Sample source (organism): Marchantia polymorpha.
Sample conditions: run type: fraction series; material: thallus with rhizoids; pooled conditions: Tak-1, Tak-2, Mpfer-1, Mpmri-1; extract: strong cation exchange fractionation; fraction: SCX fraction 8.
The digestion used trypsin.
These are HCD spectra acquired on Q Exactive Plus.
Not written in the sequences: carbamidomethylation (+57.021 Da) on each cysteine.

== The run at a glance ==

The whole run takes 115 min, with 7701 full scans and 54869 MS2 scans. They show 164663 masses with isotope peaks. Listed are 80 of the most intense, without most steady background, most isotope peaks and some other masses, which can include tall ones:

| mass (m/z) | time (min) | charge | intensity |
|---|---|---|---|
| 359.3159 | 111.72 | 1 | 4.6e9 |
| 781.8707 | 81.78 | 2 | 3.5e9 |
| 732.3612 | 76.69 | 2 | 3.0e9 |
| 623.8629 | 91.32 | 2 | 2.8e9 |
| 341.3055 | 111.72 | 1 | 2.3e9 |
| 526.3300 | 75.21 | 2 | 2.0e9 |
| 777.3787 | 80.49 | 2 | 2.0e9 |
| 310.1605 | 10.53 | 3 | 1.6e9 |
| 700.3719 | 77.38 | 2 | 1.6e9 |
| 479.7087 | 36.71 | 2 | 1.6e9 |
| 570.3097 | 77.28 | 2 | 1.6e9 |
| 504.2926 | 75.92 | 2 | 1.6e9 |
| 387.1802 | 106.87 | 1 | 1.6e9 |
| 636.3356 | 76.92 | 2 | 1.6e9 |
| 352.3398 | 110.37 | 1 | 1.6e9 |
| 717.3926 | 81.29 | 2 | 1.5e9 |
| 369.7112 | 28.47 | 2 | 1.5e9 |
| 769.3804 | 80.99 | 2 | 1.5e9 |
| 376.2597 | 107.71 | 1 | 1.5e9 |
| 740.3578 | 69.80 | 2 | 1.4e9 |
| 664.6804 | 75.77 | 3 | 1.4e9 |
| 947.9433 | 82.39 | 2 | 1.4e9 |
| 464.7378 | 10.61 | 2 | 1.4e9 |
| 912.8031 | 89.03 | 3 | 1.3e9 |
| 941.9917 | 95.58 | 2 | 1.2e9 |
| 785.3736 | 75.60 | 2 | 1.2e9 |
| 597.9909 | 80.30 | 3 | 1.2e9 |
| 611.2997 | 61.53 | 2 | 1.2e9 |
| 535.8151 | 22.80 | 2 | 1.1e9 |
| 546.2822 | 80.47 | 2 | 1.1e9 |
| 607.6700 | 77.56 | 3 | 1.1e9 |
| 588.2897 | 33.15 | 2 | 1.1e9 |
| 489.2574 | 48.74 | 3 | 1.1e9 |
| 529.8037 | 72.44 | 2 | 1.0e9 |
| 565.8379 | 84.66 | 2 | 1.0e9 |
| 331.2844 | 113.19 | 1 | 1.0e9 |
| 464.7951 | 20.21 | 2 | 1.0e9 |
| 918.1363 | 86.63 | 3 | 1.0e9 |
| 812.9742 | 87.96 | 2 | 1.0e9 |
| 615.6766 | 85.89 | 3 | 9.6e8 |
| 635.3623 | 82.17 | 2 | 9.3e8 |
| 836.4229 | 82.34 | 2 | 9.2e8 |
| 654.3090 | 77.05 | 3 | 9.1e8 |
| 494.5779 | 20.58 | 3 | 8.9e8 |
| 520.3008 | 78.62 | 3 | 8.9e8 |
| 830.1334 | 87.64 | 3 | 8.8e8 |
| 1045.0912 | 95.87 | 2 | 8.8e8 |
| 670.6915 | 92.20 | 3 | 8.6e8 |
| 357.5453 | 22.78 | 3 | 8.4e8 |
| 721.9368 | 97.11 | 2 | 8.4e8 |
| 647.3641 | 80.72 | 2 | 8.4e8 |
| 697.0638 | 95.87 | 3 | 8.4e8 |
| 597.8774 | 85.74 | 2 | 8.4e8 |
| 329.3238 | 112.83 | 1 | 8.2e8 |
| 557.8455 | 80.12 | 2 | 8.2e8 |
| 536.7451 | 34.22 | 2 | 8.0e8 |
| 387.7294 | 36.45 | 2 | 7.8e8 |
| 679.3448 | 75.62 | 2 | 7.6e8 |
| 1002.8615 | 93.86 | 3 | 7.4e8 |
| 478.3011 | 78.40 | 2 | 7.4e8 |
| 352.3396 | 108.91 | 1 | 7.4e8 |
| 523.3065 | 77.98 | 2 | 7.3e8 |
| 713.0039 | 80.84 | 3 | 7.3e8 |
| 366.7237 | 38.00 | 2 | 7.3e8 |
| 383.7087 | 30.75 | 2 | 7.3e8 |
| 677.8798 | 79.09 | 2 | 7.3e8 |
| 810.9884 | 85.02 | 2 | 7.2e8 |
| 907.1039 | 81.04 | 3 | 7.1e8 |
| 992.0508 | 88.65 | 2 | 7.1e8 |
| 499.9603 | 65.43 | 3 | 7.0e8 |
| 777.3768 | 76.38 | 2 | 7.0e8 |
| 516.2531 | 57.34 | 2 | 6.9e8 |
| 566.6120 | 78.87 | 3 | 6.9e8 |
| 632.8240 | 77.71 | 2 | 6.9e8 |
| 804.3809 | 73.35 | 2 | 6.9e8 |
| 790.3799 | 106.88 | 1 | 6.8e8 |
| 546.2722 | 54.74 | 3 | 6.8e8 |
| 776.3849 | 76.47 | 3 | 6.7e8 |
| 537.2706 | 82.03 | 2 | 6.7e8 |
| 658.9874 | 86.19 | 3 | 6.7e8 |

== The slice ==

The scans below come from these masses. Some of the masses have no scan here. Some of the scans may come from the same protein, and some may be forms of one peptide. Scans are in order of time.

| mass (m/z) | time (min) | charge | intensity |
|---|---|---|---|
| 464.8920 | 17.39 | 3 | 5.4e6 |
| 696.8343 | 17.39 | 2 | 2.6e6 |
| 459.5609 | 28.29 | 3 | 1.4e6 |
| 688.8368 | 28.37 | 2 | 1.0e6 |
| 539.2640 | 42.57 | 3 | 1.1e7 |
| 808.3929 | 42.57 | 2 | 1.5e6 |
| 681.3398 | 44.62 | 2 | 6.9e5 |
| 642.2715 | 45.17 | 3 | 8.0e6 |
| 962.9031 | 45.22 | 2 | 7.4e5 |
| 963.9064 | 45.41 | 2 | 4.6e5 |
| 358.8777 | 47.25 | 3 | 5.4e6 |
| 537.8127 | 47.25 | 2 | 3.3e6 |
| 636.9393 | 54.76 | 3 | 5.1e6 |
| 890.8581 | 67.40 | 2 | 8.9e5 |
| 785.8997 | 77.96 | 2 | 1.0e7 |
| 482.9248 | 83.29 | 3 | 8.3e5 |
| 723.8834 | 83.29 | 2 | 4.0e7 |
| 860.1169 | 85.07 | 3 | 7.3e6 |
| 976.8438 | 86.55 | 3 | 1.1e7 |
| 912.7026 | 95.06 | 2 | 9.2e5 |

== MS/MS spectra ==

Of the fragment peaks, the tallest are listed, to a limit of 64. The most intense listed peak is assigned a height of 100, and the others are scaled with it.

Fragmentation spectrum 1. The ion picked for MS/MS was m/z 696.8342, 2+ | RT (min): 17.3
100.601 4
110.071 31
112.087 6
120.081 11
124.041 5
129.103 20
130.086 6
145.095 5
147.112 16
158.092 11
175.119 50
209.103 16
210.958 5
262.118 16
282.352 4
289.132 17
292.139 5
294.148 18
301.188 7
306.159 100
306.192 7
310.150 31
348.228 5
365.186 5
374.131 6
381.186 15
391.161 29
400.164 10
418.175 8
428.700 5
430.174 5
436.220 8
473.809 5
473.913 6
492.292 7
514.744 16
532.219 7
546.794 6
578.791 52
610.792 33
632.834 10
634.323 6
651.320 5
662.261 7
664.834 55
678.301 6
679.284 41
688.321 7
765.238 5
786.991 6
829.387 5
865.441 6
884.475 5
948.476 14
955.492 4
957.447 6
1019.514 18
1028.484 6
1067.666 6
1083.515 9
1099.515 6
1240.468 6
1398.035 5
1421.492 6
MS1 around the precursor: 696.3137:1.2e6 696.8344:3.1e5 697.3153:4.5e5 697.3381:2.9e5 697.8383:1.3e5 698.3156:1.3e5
Plausible peptides: {"TAHAM(+15.99)TSLQAAM(+15.99)K": "almost certain"}
Protein: Puromycin-sensitive aminopeptidase (MARPO_0042s0035, A0A2R6X1M0)
Peaks accounted for: y1 at 147.112, y2 at 294.148, y3 at 365.186, y4 at 436.220, y8 at 865.441, y10 at 1083.515, y11²⁺ at 610.792, b3 at 310.150, b4 at 381.186, b8 at 829.387, b9 at 957.447, b10 at 1028.484, b10²⁺ at 514.744, b11 at 1099.515, y1-H2O at 129.103, y1-NH3 at 130.086, y3-CH4SO at 301.188, y9-CH4SO at 948.476, y10-CH4SO at 1019.514, y11-CH4SO²⁺ at 578.791, b3-H2O at 292.139, a2 at 145.095, precursor-CH4SO²⁺ at 664.834, precursor-NH3²⁺ at 688.321, int(QAAM(+15.99)) at 418.175, imm. H at 110.071

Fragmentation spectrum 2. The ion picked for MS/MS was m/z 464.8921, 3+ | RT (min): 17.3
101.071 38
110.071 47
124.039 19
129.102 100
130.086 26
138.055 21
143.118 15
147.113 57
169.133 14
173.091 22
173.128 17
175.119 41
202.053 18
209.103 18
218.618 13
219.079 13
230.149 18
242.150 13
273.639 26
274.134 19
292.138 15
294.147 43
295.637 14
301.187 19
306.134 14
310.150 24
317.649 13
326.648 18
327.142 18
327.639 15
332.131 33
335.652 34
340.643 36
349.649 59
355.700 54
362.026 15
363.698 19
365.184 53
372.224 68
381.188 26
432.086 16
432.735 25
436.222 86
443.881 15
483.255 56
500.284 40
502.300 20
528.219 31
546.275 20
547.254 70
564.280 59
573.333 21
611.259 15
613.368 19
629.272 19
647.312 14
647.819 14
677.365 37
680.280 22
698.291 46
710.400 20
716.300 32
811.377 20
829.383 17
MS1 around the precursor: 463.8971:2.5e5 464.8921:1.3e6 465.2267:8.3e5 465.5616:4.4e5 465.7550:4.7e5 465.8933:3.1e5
The same neutral mass as scan 1, at another charge and at about the same time. Recurring here: that scan's b3, b4, b8, y1, y2, y3 and y4.
Plausible peptides: {"TAHAM(+15.99)TSLQAAM(+15.99)K": "almost certain"}
Protein: Puromycin-sensitive aminopeptidase (MARPO_0042s0035, A0A2R6X1M0)
Peaks accounted for: y1 at 147.113, y2 at 294.147, y3 at 365.184, y4 at 436.222, y4²⁺ at 218.618, y5 at 564.280, y6 at 677.365, b2 at 173.091, b3 at 310.150, b4 at 381.188, b5 at 528.219, b6 at 629.272, b7 at 716.300, b8 at 829.383, y1-H2O at 129.102, y1-NH3 at 130.086, y2-CH4SO at 230.149, y3-CH4SO at 301.187, y4-CH4SO at 372.224, y5-CH4SO at 500.284, y5-NH3 at 547.254, y5-NH3²⁺ at 274.134, y6-CH4SO at 613.368, b3-H2O at 292.138, b6-H2O at 611.259, b6-H2O²⁺ at 306.134, b7-H2O at 698.291, b7-H2O²⁺ at 349.649, b8-H2O at 811.377, int(AH) at 209.103, int(AM(+15.99)) at 219.079, int(LQ) at 242.150, imm. Q at 101.071, imm. H at 110.071

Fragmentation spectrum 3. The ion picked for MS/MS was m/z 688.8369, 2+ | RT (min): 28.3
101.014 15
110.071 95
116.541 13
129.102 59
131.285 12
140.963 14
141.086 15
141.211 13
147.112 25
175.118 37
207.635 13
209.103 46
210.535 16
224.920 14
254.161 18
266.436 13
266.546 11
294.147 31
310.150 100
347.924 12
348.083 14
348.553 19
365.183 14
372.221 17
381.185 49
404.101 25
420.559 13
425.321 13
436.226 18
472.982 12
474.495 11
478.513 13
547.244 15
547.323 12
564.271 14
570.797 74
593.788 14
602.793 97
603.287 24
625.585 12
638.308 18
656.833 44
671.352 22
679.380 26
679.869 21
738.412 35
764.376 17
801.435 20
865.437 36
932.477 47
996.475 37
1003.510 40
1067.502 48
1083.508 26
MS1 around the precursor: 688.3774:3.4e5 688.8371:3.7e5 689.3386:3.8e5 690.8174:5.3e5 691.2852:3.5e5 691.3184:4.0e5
Compared with scan 1, the neutral mass is about 15.99 Da lighter. Recurring here: scan 1's b3, b4, y1, y2, y3, y4 and y8. Moved by the same mass, divided by the ion's charge: that scan's b11 to 1083.508, y10 to 1067.502, y11²⁺ to 602.793.
Plausible peptides: {"TAHAMTSLQAAM(+15.99)K": "almost certain"}
Protein: Puromycin-sensitive aminopeptidase (MARPO_0042s0035, A0A2R6X1M0)
Peaks accounted for: y1 at 147.112, y2 at 294.147, y3 at 365.183, y4 at 436.226, y5 at 564.271, y7 at 764.376, y8 at 865.437, y9 at 996.475, y10 at 1067.502, y11²⁺ at 602.793, y12²⁺ at 638.308, b3 at 310.150, b4 at 381.185, b11 at 1083.508, y1-H2O at 129.102, y4-CH4SO at 372.221, y5-NH3 at 547.244, y8-CH4SO at 801.435, y9-CH4SO at 932.477, y10-CH4SO at 1003.510, y11-H2O²⁺ at 593.788, precursor-CH4SO²⁺ at 656.833, int(AH) at 209.103, imm. H at 110.071

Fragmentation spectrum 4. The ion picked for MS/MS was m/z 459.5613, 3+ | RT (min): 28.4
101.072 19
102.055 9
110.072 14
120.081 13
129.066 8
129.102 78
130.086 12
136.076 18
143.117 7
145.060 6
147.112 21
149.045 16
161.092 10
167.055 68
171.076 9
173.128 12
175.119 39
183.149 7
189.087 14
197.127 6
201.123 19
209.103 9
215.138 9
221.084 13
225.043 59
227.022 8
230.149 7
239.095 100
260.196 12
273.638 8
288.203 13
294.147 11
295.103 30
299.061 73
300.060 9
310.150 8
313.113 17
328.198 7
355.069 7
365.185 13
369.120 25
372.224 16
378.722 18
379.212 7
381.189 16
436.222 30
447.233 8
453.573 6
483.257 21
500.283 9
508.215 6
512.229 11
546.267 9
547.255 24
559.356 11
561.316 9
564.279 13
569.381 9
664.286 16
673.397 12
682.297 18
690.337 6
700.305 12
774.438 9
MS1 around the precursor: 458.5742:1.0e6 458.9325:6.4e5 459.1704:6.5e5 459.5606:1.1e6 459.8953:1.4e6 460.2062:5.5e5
The same neutral mass as scan 3, in a different charge state and at about the same time. The peaks in common include scan 3's b3, b4, y1, y2, y3, y4 and y5.
Plausible peptides: {"TAHAMTSLQAAM(+15.99)K": "almost certain"}
Protein: Puromycin-sensitive aminopeptidase (MARPO_0042s0035, A0A2R6X1M0)
Peaks accounted for: y1 at 147.112, y2 at 294.147, y3 at 365.185, y4 at 436.222, y5 at 564.279, b3 at 310.150, b4 at 381.189, b5 at 512.229, b7 at 700.305, y1-H2O at 129.102, y1-NH3 at 130.086, y2-CH4SO at 230.149, y4-CH4SO at 372.224, y5-CH4SO at 500.283, y5-NH3 at 547.255, b7-H2O at 682.297, imm. Q at 101.072, imm. H at 110.072

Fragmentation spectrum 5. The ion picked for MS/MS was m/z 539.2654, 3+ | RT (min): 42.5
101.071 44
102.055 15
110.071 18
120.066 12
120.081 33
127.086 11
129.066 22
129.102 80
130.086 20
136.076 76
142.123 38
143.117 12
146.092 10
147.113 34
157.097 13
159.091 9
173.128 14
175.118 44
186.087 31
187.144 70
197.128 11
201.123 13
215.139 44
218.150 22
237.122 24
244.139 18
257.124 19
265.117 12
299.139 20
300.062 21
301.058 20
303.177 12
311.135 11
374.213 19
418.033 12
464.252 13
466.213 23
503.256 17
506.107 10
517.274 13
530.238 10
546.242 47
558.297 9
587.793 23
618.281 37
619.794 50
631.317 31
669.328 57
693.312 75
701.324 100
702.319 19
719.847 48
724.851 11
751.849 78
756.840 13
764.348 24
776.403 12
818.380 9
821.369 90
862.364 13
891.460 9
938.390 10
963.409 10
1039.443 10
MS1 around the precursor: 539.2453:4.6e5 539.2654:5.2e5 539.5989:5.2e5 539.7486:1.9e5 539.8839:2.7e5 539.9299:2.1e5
Plausible peptides: {"ITYYQDRPDVM(+15.99)AK": "almost certain"}
Protein: Puromycin-sensitive aminopeptidase (MARPO_0042s0035, A0A2R6X1M0)
Peaks accounted for: y1 at 147.113, y2 at 218.150, y4 at 464.252, y10²⁺ at 619.794, y11²⁺ at 701.324, y12²⁺ at 751.849, b2 at 215.139, b5 at 669.328, y1-H2O at 129.102, y1-NH3 at 130.086, y2-NH3 at 201.123, y10-CH4SO²⁺ at 587.793, y12-CH4SO²⁺ at 719.847, b2-H2O at 197.128, a2 at 187.144, imm. Q at 101.071, imm. Y at 136.076

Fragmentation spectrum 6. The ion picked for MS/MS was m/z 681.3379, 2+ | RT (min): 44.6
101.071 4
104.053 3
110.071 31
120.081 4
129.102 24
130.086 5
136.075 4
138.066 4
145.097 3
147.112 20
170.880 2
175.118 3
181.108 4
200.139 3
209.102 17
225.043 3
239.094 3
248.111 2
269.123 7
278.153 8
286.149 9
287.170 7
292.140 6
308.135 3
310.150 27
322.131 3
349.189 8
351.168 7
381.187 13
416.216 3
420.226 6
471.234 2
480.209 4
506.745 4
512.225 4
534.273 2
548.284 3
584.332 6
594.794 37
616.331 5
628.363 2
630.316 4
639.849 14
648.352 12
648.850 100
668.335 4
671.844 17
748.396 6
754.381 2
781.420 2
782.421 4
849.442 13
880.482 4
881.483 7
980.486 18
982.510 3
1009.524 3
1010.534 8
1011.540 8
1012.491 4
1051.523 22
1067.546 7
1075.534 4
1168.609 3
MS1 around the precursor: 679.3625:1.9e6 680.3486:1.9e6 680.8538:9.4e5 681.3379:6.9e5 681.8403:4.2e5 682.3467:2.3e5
Plausible peptides: {"TAHAMTSLQAAMK as its M+1 isotope": "almost certain"}
Protein: Puromycin-sensitive aminopeptidase (MARPO_0042s0035, A0A2R6X1M0)
Peaks accounted for: y1 at 147.112, y2 at 278.153, y3 at 349.189, y4 at 420.226, y5 at 548.284, y7 at 748.396, y8 at 849.442, y9 at 980.486, y10 at 1051.523, y11²⁺ at 594.794, y12²⁺ at 630.316, b3 at 310.150, b4 at 381.187, b5 at 512.225, b10 at 1012.491, b10²⁺ at 506.745, y1-H2O at 129.102, y1-NH3 at 130.086, b3-H2O at 292.140, a2 at 145.097, int(AH-CO) at 181.108, int(AH) at 209.102, imm. Q at 101.071, imm. M at 104.053, imm. H at 110.071

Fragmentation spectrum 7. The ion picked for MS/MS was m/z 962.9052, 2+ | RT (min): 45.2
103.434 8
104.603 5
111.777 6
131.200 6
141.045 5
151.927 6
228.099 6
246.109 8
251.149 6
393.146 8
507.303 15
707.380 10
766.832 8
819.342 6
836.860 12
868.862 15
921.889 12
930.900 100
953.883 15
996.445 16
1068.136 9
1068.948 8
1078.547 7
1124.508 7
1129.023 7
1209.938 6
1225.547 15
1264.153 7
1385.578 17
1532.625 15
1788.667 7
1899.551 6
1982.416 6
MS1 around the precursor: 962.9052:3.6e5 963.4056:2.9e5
Plausible peptides: {"STGM(+15.99)FCTQCEAEGFRK": "almost certain"}
Protein: Puromycin-sensitive aminopeptidase (MARPO_0042s0035, A0A2R6X1M0)
Peaks accounted for: y4 at 507.303, y6 at 707.380, y8 at 996.445, y9 at 1124.508, y10 at 1225.547, y11 at 1385.578, y12²⁺ at 766.832, y14²⁺ at 868.862, b3 at 246.109, b4 at 393.146, y14-CH4SO²⁺ at 836.860, b3-H2O at 228.099, precursor-CH4SO²⁺ at 930.900, precursor-H2O²⁺ at 953.883

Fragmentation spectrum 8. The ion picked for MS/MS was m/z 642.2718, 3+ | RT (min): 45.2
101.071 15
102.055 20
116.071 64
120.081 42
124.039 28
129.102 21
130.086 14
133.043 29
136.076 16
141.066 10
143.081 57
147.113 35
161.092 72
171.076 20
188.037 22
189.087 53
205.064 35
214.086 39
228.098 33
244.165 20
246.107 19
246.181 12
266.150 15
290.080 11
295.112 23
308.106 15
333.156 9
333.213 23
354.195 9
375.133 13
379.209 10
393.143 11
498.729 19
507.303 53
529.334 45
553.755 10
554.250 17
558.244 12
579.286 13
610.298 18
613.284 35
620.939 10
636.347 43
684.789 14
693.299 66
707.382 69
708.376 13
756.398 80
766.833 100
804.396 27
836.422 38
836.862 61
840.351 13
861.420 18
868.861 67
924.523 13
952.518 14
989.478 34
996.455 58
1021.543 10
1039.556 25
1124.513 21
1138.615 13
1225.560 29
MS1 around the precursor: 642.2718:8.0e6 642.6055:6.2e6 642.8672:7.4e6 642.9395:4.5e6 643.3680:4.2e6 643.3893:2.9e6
The same neutral mass as scan 7, at another charge and at about the same time. The peaks in common include that scan's b4, y4, y6, y8, y9, y10, y12²⁺ and y14²⁺.
Plausible peptides: {"STGM(+15.99)FCTQCEAEGFRK": "almost certain"}
Protein: Puromycin-sensitive aminopeptidase (MARPO_0042s0035, A0A2R6X1M0)
Peaks accounted for: y1 at 147.113, y4 at 507.303, y5 at 636.347, y6 at 707.382, y6²⁺ at 354.195, y7 at 836.422, y8 at 996.455, y8²⁺ at 498.729, y9 at 1124.513, y10 at 1225.560, y10²⁺ at 613.284, y11²⁺ at 693.299, y12²⁺ at 766.833, y13²⁺ at 840.351, y14²⁺ at 868.861, b2 at 189.087, b3 at 246.107, b4 at 393.143, y1-H2O at 129.102, y1-NH3 at 130.086, y9-H2O²⁺ at 553.755, y9-NH3²⁺ at 554.250, y11-NH3²⁺ at 684.789, y14-CH4SO²⁺ at 836.862, b2-H2O at 171.076, b3-H2O at 228.098, b4-H2O at 375.133, a2 at 161.092, precursor-CH4SO³⁺ at 620.939, int(GM(+15.99)) at 205.064, int(CE) at 290.080, int(M(+15.99)F) at 295.112, int(FC) at 308.106, imm. Q at 101.071, imm. E at 102.055, imm. F at 120.081, imm. C(cam) at 133.043
Likely interfering peptide: TRDGNVIPVSVK (2+), giving y2 at 246.181, y3 at 333.213, y5 at 529.334, b7 at 756.398, b9 at 952.518, b10 at 1039.556, b11 at 1138.615

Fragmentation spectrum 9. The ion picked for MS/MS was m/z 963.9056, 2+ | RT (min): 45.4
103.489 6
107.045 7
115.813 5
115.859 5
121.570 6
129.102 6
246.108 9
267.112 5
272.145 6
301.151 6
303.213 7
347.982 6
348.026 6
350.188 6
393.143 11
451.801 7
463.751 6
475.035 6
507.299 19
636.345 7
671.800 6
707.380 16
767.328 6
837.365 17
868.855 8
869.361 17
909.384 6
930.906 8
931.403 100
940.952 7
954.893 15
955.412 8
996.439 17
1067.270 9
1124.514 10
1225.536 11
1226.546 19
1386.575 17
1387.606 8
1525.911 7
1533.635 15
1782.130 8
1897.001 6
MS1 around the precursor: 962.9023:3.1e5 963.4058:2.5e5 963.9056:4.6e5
Plausible peptides: {"STGM(+15.99)FCTQ(+0.98)CEAEGFRK as its M+1 isotope": "highly likely"}
Protein: Puromycin-sensitive aminopeptidase (MARPO_0042s0035, A0A2R6X1M0)
Peaks accounted for: y2 at 303.213, y4 at 507.299, y5 at 636.345, y6 at 707.380, y10 at 1226.546, y11 at 1386.575, y12 at 1533.635, y12²⁺ at 767.328, y14²⁺ at 869.361, b3 at 246.108, b4 at 393.143, y1-H2O at 129.102

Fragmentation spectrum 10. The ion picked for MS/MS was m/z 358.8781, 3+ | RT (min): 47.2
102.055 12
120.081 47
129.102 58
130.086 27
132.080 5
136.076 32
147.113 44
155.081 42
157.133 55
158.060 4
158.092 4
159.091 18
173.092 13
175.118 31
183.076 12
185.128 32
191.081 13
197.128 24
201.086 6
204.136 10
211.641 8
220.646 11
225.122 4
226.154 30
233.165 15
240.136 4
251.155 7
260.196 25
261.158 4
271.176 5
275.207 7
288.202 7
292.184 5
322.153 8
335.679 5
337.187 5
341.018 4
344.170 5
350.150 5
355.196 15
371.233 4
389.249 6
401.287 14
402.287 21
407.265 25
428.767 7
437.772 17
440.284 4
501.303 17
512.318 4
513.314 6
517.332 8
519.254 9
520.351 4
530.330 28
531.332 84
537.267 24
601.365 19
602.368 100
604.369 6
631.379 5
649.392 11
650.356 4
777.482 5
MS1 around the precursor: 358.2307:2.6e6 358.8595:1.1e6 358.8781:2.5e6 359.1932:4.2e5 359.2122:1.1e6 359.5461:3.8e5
Plausible peptides: {"EAPKEIFLK": "almost certain"}
Protein: Puromycin-sensitive aminopeptidase (MARPO_0042s0035, A0A2R6X1M0)
Peaks accounted for: y1 at 147.113, y2 at 260.196, y3 at 407.265, y3²⁺ at 204.136, y4 at 520.351, y5 at 649.392, y6 at 777.482, y6²⁺ at 389.249, y7²⁺ at 437.772, y7³⁺ at 292.184, b2 at 201.086, y1-H2O at 129.102, y1-NH3 at 130.086, y5-H2O at 631.379, y7-H2O²⁺ at 428.767, b2-H2O at 183.076, b5-H2O at 537.267, b6-H2O at 650.356, a1 at 102.055, a2 at 173.092, int(PKE-H2O) at 337.187, int(PKE) at 355.196, imm. F at 120.081

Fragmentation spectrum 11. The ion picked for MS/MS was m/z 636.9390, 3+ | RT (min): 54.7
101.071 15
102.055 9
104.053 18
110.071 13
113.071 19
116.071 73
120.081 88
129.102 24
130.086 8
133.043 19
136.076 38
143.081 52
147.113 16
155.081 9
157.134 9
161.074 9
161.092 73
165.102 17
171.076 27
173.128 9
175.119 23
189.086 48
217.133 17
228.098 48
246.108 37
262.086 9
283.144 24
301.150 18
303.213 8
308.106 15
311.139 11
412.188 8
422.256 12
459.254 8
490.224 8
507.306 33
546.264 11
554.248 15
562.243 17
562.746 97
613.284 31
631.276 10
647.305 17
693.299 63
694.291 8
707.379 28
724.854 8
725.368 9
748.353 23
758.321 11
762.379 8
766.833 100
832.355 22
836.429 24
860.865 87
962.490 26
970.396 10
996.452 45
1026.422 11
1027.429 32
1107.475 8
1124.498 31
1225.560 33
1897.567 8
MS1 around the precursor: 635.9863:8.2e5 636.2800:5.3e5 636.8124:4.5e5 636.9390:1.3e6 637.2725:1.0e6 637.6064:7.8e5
Compared with scan 8, this peptide measures about 16.00 Da lighter. Recurring here: scan 8's y4, y6, y7, y8, y10, y10²⁺, y11²⁺ and y12²⁺. Moved by the same mass, divided by the ion's charge: scan 8's y13²⁺ to 832.355, y14²⁺ to 860.865.
Plausible peptides: {"STGMFCTQCEAEGFRK": "almost certain"}
Protein: Puromycin-sensitive aminopeptidase (MARPO_0042s0035, A0A2R6X1M0)
Peaks accounted for: y1 at 147.113, y2 at 303.213, y4 at 507.306, y6 at 707.379, y7 at 836.429, y8 at 996.452, y10 at 1225.560, y10²⁺ at 613.284, y11²⁺ at 693.299, y12²⁺ at 766.833, y13²⁺ at 832.355, y14²⁺ at 860.865, b2 at 189.086, b3 at 246.108, y1-H2O at 129.102, y1-NH3 at 130.086, y3-NH3²⁺ at 217.133, y8-NH3²⁺ at 490.224, y9-NH3 at 1107.475, y9-NH3²⁺ at 554.248, y12-NH3²⁺ at 758.321, b2-H2O at 171.076, b3-H2O at 228.098, a2 at 161.092, int(CT) at 262.086, int(FC) at 308.106, imm. Q at 101.071, imm. E at 102.055, imm. M at 104.053, imm. F at 120.081, imm. C(cam) at 133.043
Likely interfering peptide: FYTLTTGANER (2+), giving y1 at 175.119, b2 at 311.139, b3 at 412.188, y5 at 546.264, y6 at 647.305, y7 at 748.353, y9 at 962.490

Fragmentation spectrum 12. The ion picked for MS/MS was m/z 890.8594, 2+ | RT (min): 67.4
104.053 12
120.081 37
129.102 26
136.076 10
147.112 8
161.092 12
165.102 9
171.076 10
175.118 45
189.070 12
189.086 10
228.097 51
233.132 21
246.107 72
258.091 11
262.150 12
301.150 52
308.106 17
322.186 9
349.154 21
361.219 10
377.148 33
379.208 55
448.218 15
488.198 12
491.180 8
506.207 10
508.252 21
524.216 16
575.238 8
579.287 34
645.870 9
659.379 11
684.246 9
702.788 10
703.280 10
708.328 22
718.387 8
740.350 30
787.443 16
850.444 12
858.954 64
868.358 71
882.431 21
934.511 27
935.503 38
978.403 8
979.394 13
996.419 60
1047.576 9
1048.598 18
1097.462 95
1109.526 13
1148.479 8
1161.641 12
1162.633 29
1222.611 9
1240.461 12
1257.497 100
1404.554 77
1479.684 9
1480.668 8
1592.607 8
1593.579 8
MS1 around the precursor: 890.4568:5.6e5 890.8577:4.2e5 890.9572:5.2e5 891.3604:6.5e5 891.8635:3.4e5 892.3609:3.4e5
Against scan 11, the neutral mass is about 128.09 Da lighter. Recurring here: scan 11's b2 and b3. Moved by the same mass: scan 11's y2 to 175.118 (y1 here), y4 to 379.208 (y3 here), y6 to 579.287 (y5 here), y7 to 708.328 (y6 here), y8 to 868.358 (y7 here).
Plausible peptides: {"STGMFCTQCEAEGFR": "almost certain"}
Protein: Puromycin-sensitive aminopeptidase (MARPO_0042s0035, A0A2R6X1M0)
Peaks accounted for: y1 at 175.118, y2 at 322.186, y3 at 379.208, y4 at 508.252, y5 at 579.287, y6 at 708.328, y7 at 868.358, y8 at 996.419, y9 at 1097.462, y10 at 1257.497, y11 at 1404.554, y11²⁺ at 702.788, b2 at 189.086, b3 at 246.107, b4 at 377.148, b5 at 524.216, b6 at 684.246, y8-H2O at 978.403, y8-NH3 at 979.394, y10-NH3 at 1240.461, b2-H2O at 171.076, b3-H2O at 228.097, b5-H2O at 506.207, a2 at 161.092, a4 at 349.154, int(GM) at 189.070, int(FC) at 308.106, imm. M at 104.053, imm. F at 120.081

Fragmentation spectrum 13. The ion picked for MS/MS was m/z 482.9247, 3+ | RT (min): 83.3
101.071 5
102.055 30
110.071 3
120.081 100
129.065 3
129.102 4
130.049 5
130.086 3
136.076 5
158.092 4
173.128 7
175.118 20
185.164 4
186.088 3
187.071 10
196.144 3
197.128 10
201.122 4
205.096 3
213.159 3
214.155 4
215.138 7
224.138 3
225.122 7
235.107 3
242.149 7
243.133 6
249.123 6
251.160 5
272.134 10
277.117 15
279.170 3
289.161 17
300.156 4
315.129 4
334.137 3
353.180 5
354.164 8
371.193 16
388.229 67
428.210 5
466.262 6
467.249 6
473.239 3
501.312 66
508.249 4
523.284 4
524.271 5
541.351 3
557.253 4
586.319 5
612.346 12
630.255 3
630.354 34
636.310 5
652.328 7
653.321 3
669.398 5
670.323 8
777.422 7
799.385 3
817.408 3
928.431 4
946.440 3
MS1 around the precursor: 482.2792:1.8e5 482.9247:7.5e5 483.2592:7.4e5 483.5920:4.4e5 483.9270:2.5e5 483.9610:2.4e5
Plausible peptides: {"QLEIGEFEIVNR": "almost certain"}
Protein: Puromycin-sensitive aminopeptidase (MARPO_0042s0035, A0A2R6X1M0)
Peaks accounted for: y1 at 175.118, y2 at 289.161, y3 at 388.229, y4 at 501.312, y4²⁺ at 251.160, y5 at 630.354, y6 at 777.422, b2 at 242.149, b3 at 371.193, b7 at 817.408, b8 at 946.440, y1-NH3 at 158.092, y2-NH3 at 272.134, y5-H2O at 612.346, y8-H2O²⁺ at 473.239, b2-H2O at 224.138, b2-NH3 at 225.122, b3-H2O at 353.180, b3-NH3 at 354.164, b4-H2O at 466.262, b4-NH3 at 467.249, b5-H2O at 523.284, b5-NH3 at 524.271, b6-H2O at 652.328, b8-H2O at 928.431, a1 at 101.071, a2 at 214.155, int(IV-CO) at 185.164, int(GE) at 187.071, int(IV) at 213.159, int(LE-CO) at 215.138, int(LE) at 243.133, int(EF-CO) at 249.123, int(EF) at 277.117, int(EIG) at 300.156, int(GEF) at 334.137, imm. E at 102.055, imm. F at 120.081

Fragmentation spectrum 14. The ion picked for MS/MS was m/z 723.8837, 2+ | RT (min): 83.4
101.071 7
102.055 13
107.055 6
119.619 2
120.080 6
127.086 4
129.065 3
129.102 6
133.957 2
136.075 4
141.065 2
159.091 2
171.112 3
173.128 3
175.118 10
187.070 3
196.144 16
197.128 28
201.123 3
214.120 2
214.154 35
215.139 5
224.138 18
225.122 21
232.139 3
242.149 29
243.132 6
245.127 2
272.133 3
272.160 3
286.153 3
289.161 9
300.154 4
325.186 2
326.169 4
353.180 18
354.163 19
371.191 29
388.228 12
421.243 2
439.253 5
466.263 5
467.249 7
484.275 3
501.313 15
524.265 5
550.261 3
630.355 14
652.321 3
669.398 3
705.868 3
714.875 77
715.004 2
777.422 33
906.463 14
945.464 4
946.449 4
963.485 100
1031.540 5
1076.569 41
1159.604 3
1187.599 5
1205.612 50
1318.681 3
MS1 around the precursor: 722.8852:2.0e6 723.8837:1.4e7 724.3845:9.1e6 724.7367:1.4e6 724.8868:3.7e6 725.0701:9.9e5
The same neutral mass as scan 13, in a different charge state and at about the same time. The peaks in common include scan 13's b3, b8, y1, y2, y3, y4, y5 and y6.
Plausible peptides: {"QLEIGEFEIVNR": "almost certain"}
Protein: Puromycin-sensitive aminopeptidase (MARPO_0042s0035, A0A2R6X1M0)
Peaks accounted for: y1 at 175.118, y2 at 289.161, y3 at 388.228, y4 at 501.313, y5 at 630.355, y6 at 777.422, y7 at 906.463, y8 at 963.485, y9 at 1076.569, y10 at 1205.612, b2 at 242.149, b3 at 371.191, b4 at 484.275, b8 at 946.449, y2-NH3 at 272.133, y10-H2O at 1187.599, b2-H2O at 224.138, b2-NH3 at 225.122, b3-H2O at 353.180, b3-NH3 at 354.163, b4-H2O at 466.263, b4-NH3 at 467.249, b5-NH3 at 524.265, b6-H2O at 652.321, a1 at 101.071, a2 at 214.154, precursor-H2O²⁺ at 714.875, int(IG) at 171.112, int(GE) at 187.070, int(LE-CO) at 215.139, int(LE) at 243.132, int(EIG) at 300.154, imm. E at 102.055, imm. F at 120.080

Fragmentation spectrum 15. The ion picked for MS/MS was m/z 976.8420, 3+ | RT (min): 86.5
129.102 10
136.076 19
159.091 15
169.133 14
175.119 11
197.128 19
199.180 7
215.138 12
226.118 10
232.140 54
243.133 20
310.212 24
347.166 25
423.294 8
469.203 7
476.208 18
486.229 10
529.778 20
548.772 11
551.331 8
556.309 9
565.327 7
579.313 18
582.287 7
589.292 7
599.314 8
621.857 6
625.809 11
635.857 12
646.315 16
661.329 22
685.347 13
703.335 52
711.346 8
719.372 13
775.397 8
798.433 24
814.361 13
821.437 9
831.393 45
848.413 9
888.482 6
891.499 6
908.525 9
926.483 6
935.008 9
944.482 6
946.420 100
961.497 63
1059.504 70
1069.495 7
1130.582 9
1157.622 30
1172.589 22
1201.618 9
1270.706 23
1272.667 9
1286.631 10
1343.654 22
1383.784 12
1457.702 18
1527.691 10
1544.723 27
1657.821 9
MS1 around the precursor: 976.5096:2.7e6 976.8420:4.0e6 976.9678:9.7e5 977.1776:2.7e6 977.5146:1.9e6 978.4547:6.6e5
Plausible peptides: {"IEANKELYPVLLSNGNLIDQGGLEDGR as its M+1 isotope": "almost certain"}
Protein: Puromycin-sensitive aminopeptidase (MARPO_0042s0035, A0A2R6X1M0)
Peaks accounted for: y1 at 175.119, y2 at 232.140, y3 at 347.166, y4 at 476.208, y5 at 589.292, y6 at 646.315, y7 at 703.335, y8 at 831.393, y9 at 946.420, y10 at 1059.504, y11 at 1172.589, y12 at 1286.631, y13 at 1343.654, y14 at 1457.702, y15 at 1544.723, y16 at 1657.821, b2 at 243.133, b5 at 556.309, b6 at 685.347, b7 at 798.433, b8 at 961.497, b9²⁺ at 529.778, b10 at 1157.622, b10²⁺ at 579.313, b11 at 1270.706, b11²⁺ at 635.857, b12 at 1383.784, b15²⁺ at 821.437, b17²⁺ at 935.008, y8-NH3 at 814.361, y15-NH3 at 1527.691, a2 at 215.138, int(PV-CO) at 169.133, int(PV) at 197.128, int(PVL) at 310.212, int(PVLL) at 423.294, imm. Y at 136.076

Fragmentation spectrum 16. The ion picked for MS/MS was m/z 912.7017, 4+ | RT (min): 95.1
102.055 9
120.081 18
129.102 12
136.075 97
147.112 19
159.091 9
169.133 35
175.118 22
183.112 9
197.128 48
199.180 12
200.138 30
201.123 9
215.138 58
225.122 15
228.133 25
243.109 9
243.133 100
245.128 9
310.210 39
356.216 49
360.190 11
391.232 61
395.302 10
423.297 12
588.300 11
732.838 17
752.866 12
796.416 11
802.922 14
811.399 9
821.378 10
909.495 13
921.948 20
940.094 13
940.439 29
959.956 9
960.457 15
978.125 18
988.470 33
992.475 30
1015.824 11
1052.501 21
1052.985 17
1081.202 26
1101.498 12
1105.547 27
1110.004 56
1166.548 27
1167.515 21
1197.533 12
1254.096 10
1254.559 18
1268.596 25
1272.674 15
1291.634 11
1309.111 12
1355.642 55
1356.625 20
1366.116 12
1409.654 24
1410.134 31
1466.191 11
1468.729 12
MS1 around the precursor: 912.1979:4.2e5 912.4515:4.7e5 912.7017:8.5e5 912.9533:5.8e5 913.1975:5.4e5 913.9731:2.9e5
Plausible peptides: {"ELYPVLLSNGN(+0.98)LIDQGGLEDGRHYAVWEDPFK as its M+2 isotope": "about even", "ELYPVLLSN(+0.98)GNLIDQGGLEDGRHYAVWEDPFK as its M+2 isotope": "about even"}
Protein: Puromycin-sensitive aminopeptidase (MARPO_0042s0035, A0A2R6X1M0)
Fragments explained for the first candidate: y1 at 147.112, y3 at 391.232, y6 at 821.378, y12²⁺ at 752.866, y16²⁺ at 959.956, y17²⁺ at 988.470, y18²⁺ at 1052.501, y19²⁺ at 1110.004, y20²⁺ at 1166.548, y23²⁺ at 1309.111, y25²⁺ at 1409.654, y25³⁺ at 940.094, y26²⁺ at 1466.191, b2 at 243.133, y1-H2O at 129.102, y19-NH3²⁺ at 1101.498, b2-H2O at 225.122, a1 at 102.055, a2 at 215.138, int(PV-CO) at 169.133, int(LS-H2O) at 183.112, int(PV) at 197.128, int(LS) at 201.123, int(GGL) at 228.133, int(QGG) at 243.109, int(PF) at 245.128, int(PVL) at 310.210, int(YPV) at 360.190, int(PVLL) at 423.297, imm. F at 120.081, imm. Y at 136.075, imm. W at 159.091, y16²⁺ M+1 at 960.457

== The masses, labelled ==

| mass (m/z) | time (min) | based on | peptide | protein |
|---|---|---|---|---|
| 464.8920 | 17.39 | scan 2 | TAHAM(+15.99)TSLQAAM(+15.99)K | Puromycin-sensitive aminopeptidase (A0A2R6X1M0) |
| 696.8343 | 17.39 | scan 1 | TAHAM(+15.99)TSLQAAM(+15.99)K | Puromycin-sensitive aminopeptidase (A0A2R6X1M0) |
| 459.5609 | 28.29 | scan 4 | TAHAMTSLQAAM(+15.99)K | Puromycin-sensitive aminopeptidase (A0A2R6X1M0) |
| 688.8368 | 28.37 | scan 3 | TAHAMTSLQAAM(+15.99)K | Puromycin-sensitive aminopeptidase (A0A2R6X1M0) |
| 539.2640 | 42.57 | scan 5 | ITYYQDRPDVM(+15.99)AK | Puromycin-sensitive aminopeptidase (A0A2R6X1M0) |
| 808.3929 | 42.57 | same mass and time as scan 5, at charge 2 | ITYYQDRPDVM(+15.99)AK | Puromycin-sensitive aminopeptidase (A0A2R6X1M0) |
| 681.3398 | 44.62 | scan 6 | TAHAMTSLQAAMK as its M+1 isotope | Puromycin-sensitive aminopeptidase (A0A2R6X1M0) |
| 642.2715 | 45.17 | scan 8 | STGM(+15.99)FCTQCEAEGFRK | Puromycin-sensitive aminopeptidase (A0A2R6X1M0) |
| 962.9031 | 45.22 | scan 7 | STGM(+15.99)FCTQCEAEGFRK | Puromycin-sensitive aminopeptidase (A0A2R6X1M0) |
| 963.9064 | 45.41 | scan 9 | STGM(+15.99)FCTQ(+0.98)CEAEGFRK as its M+1 isotope | Puromycin-sensitive aminopeptidase (A0A2R6X1M0) |
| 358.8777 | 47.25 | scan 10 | EAPKEIFLK | Puromycin-sensitive aminopeptidase (A0A2R6X1M0) |
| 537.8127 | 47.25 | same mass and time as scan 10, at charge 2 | EAPKEIFLK | Puromycin-sensitive aminopeptidase (A0A2R6X1M0) |
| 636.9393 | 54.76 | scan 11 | STGMFCTQCEAEGFRK | Puromycin-sensitive aminopeptidase (A0A2R6X1M0) |
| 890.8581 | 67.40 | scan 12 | STGMFCTQCEAEGFR | Puromycin-sensitive aminopeptidase (A0A2R6X1M0) |
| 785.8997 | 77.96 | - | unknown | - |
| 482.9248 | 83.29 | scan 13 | QLEIGEFEIVNR | Puromycin-sensitive aminopeptidase (A0A2R6X1M0) |
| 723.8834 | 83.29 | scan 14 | QLEIGEFEIVNR | Puromycin-sensitive aminopeptidase (A0A2R6X1M0) |
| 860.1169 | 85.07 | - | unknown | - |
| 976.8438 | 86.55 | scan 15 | IEANKELYPVLLSNGNLIDQGGLEDGR as its M+1 isotope | Puromycin-sensitive aminopeptidase (A0A2R6X1M0) |
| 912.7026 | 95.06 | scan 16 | ELYPVLLSNGN(+0.98)LIDQGGLEDGRHYAVWEDPFK as its M+2 isotope (uncertain) | Puromycin-sensitive aminopeptidase (A0A2R6X1M0) |

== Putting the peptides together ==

- Scans 1, 2, 3, 4, 5, 6, 7, 8, 9, 10, 11, 12, 13, 14, 15 and 16: 8 peptides of Puromycin-sensitive aminopeptidase (MARPO_0042s0035, A0A2R6X1M0). These scans cover residues 105-113, 173-184, 218-246, 251-287 and 329-341 of its 990 residues.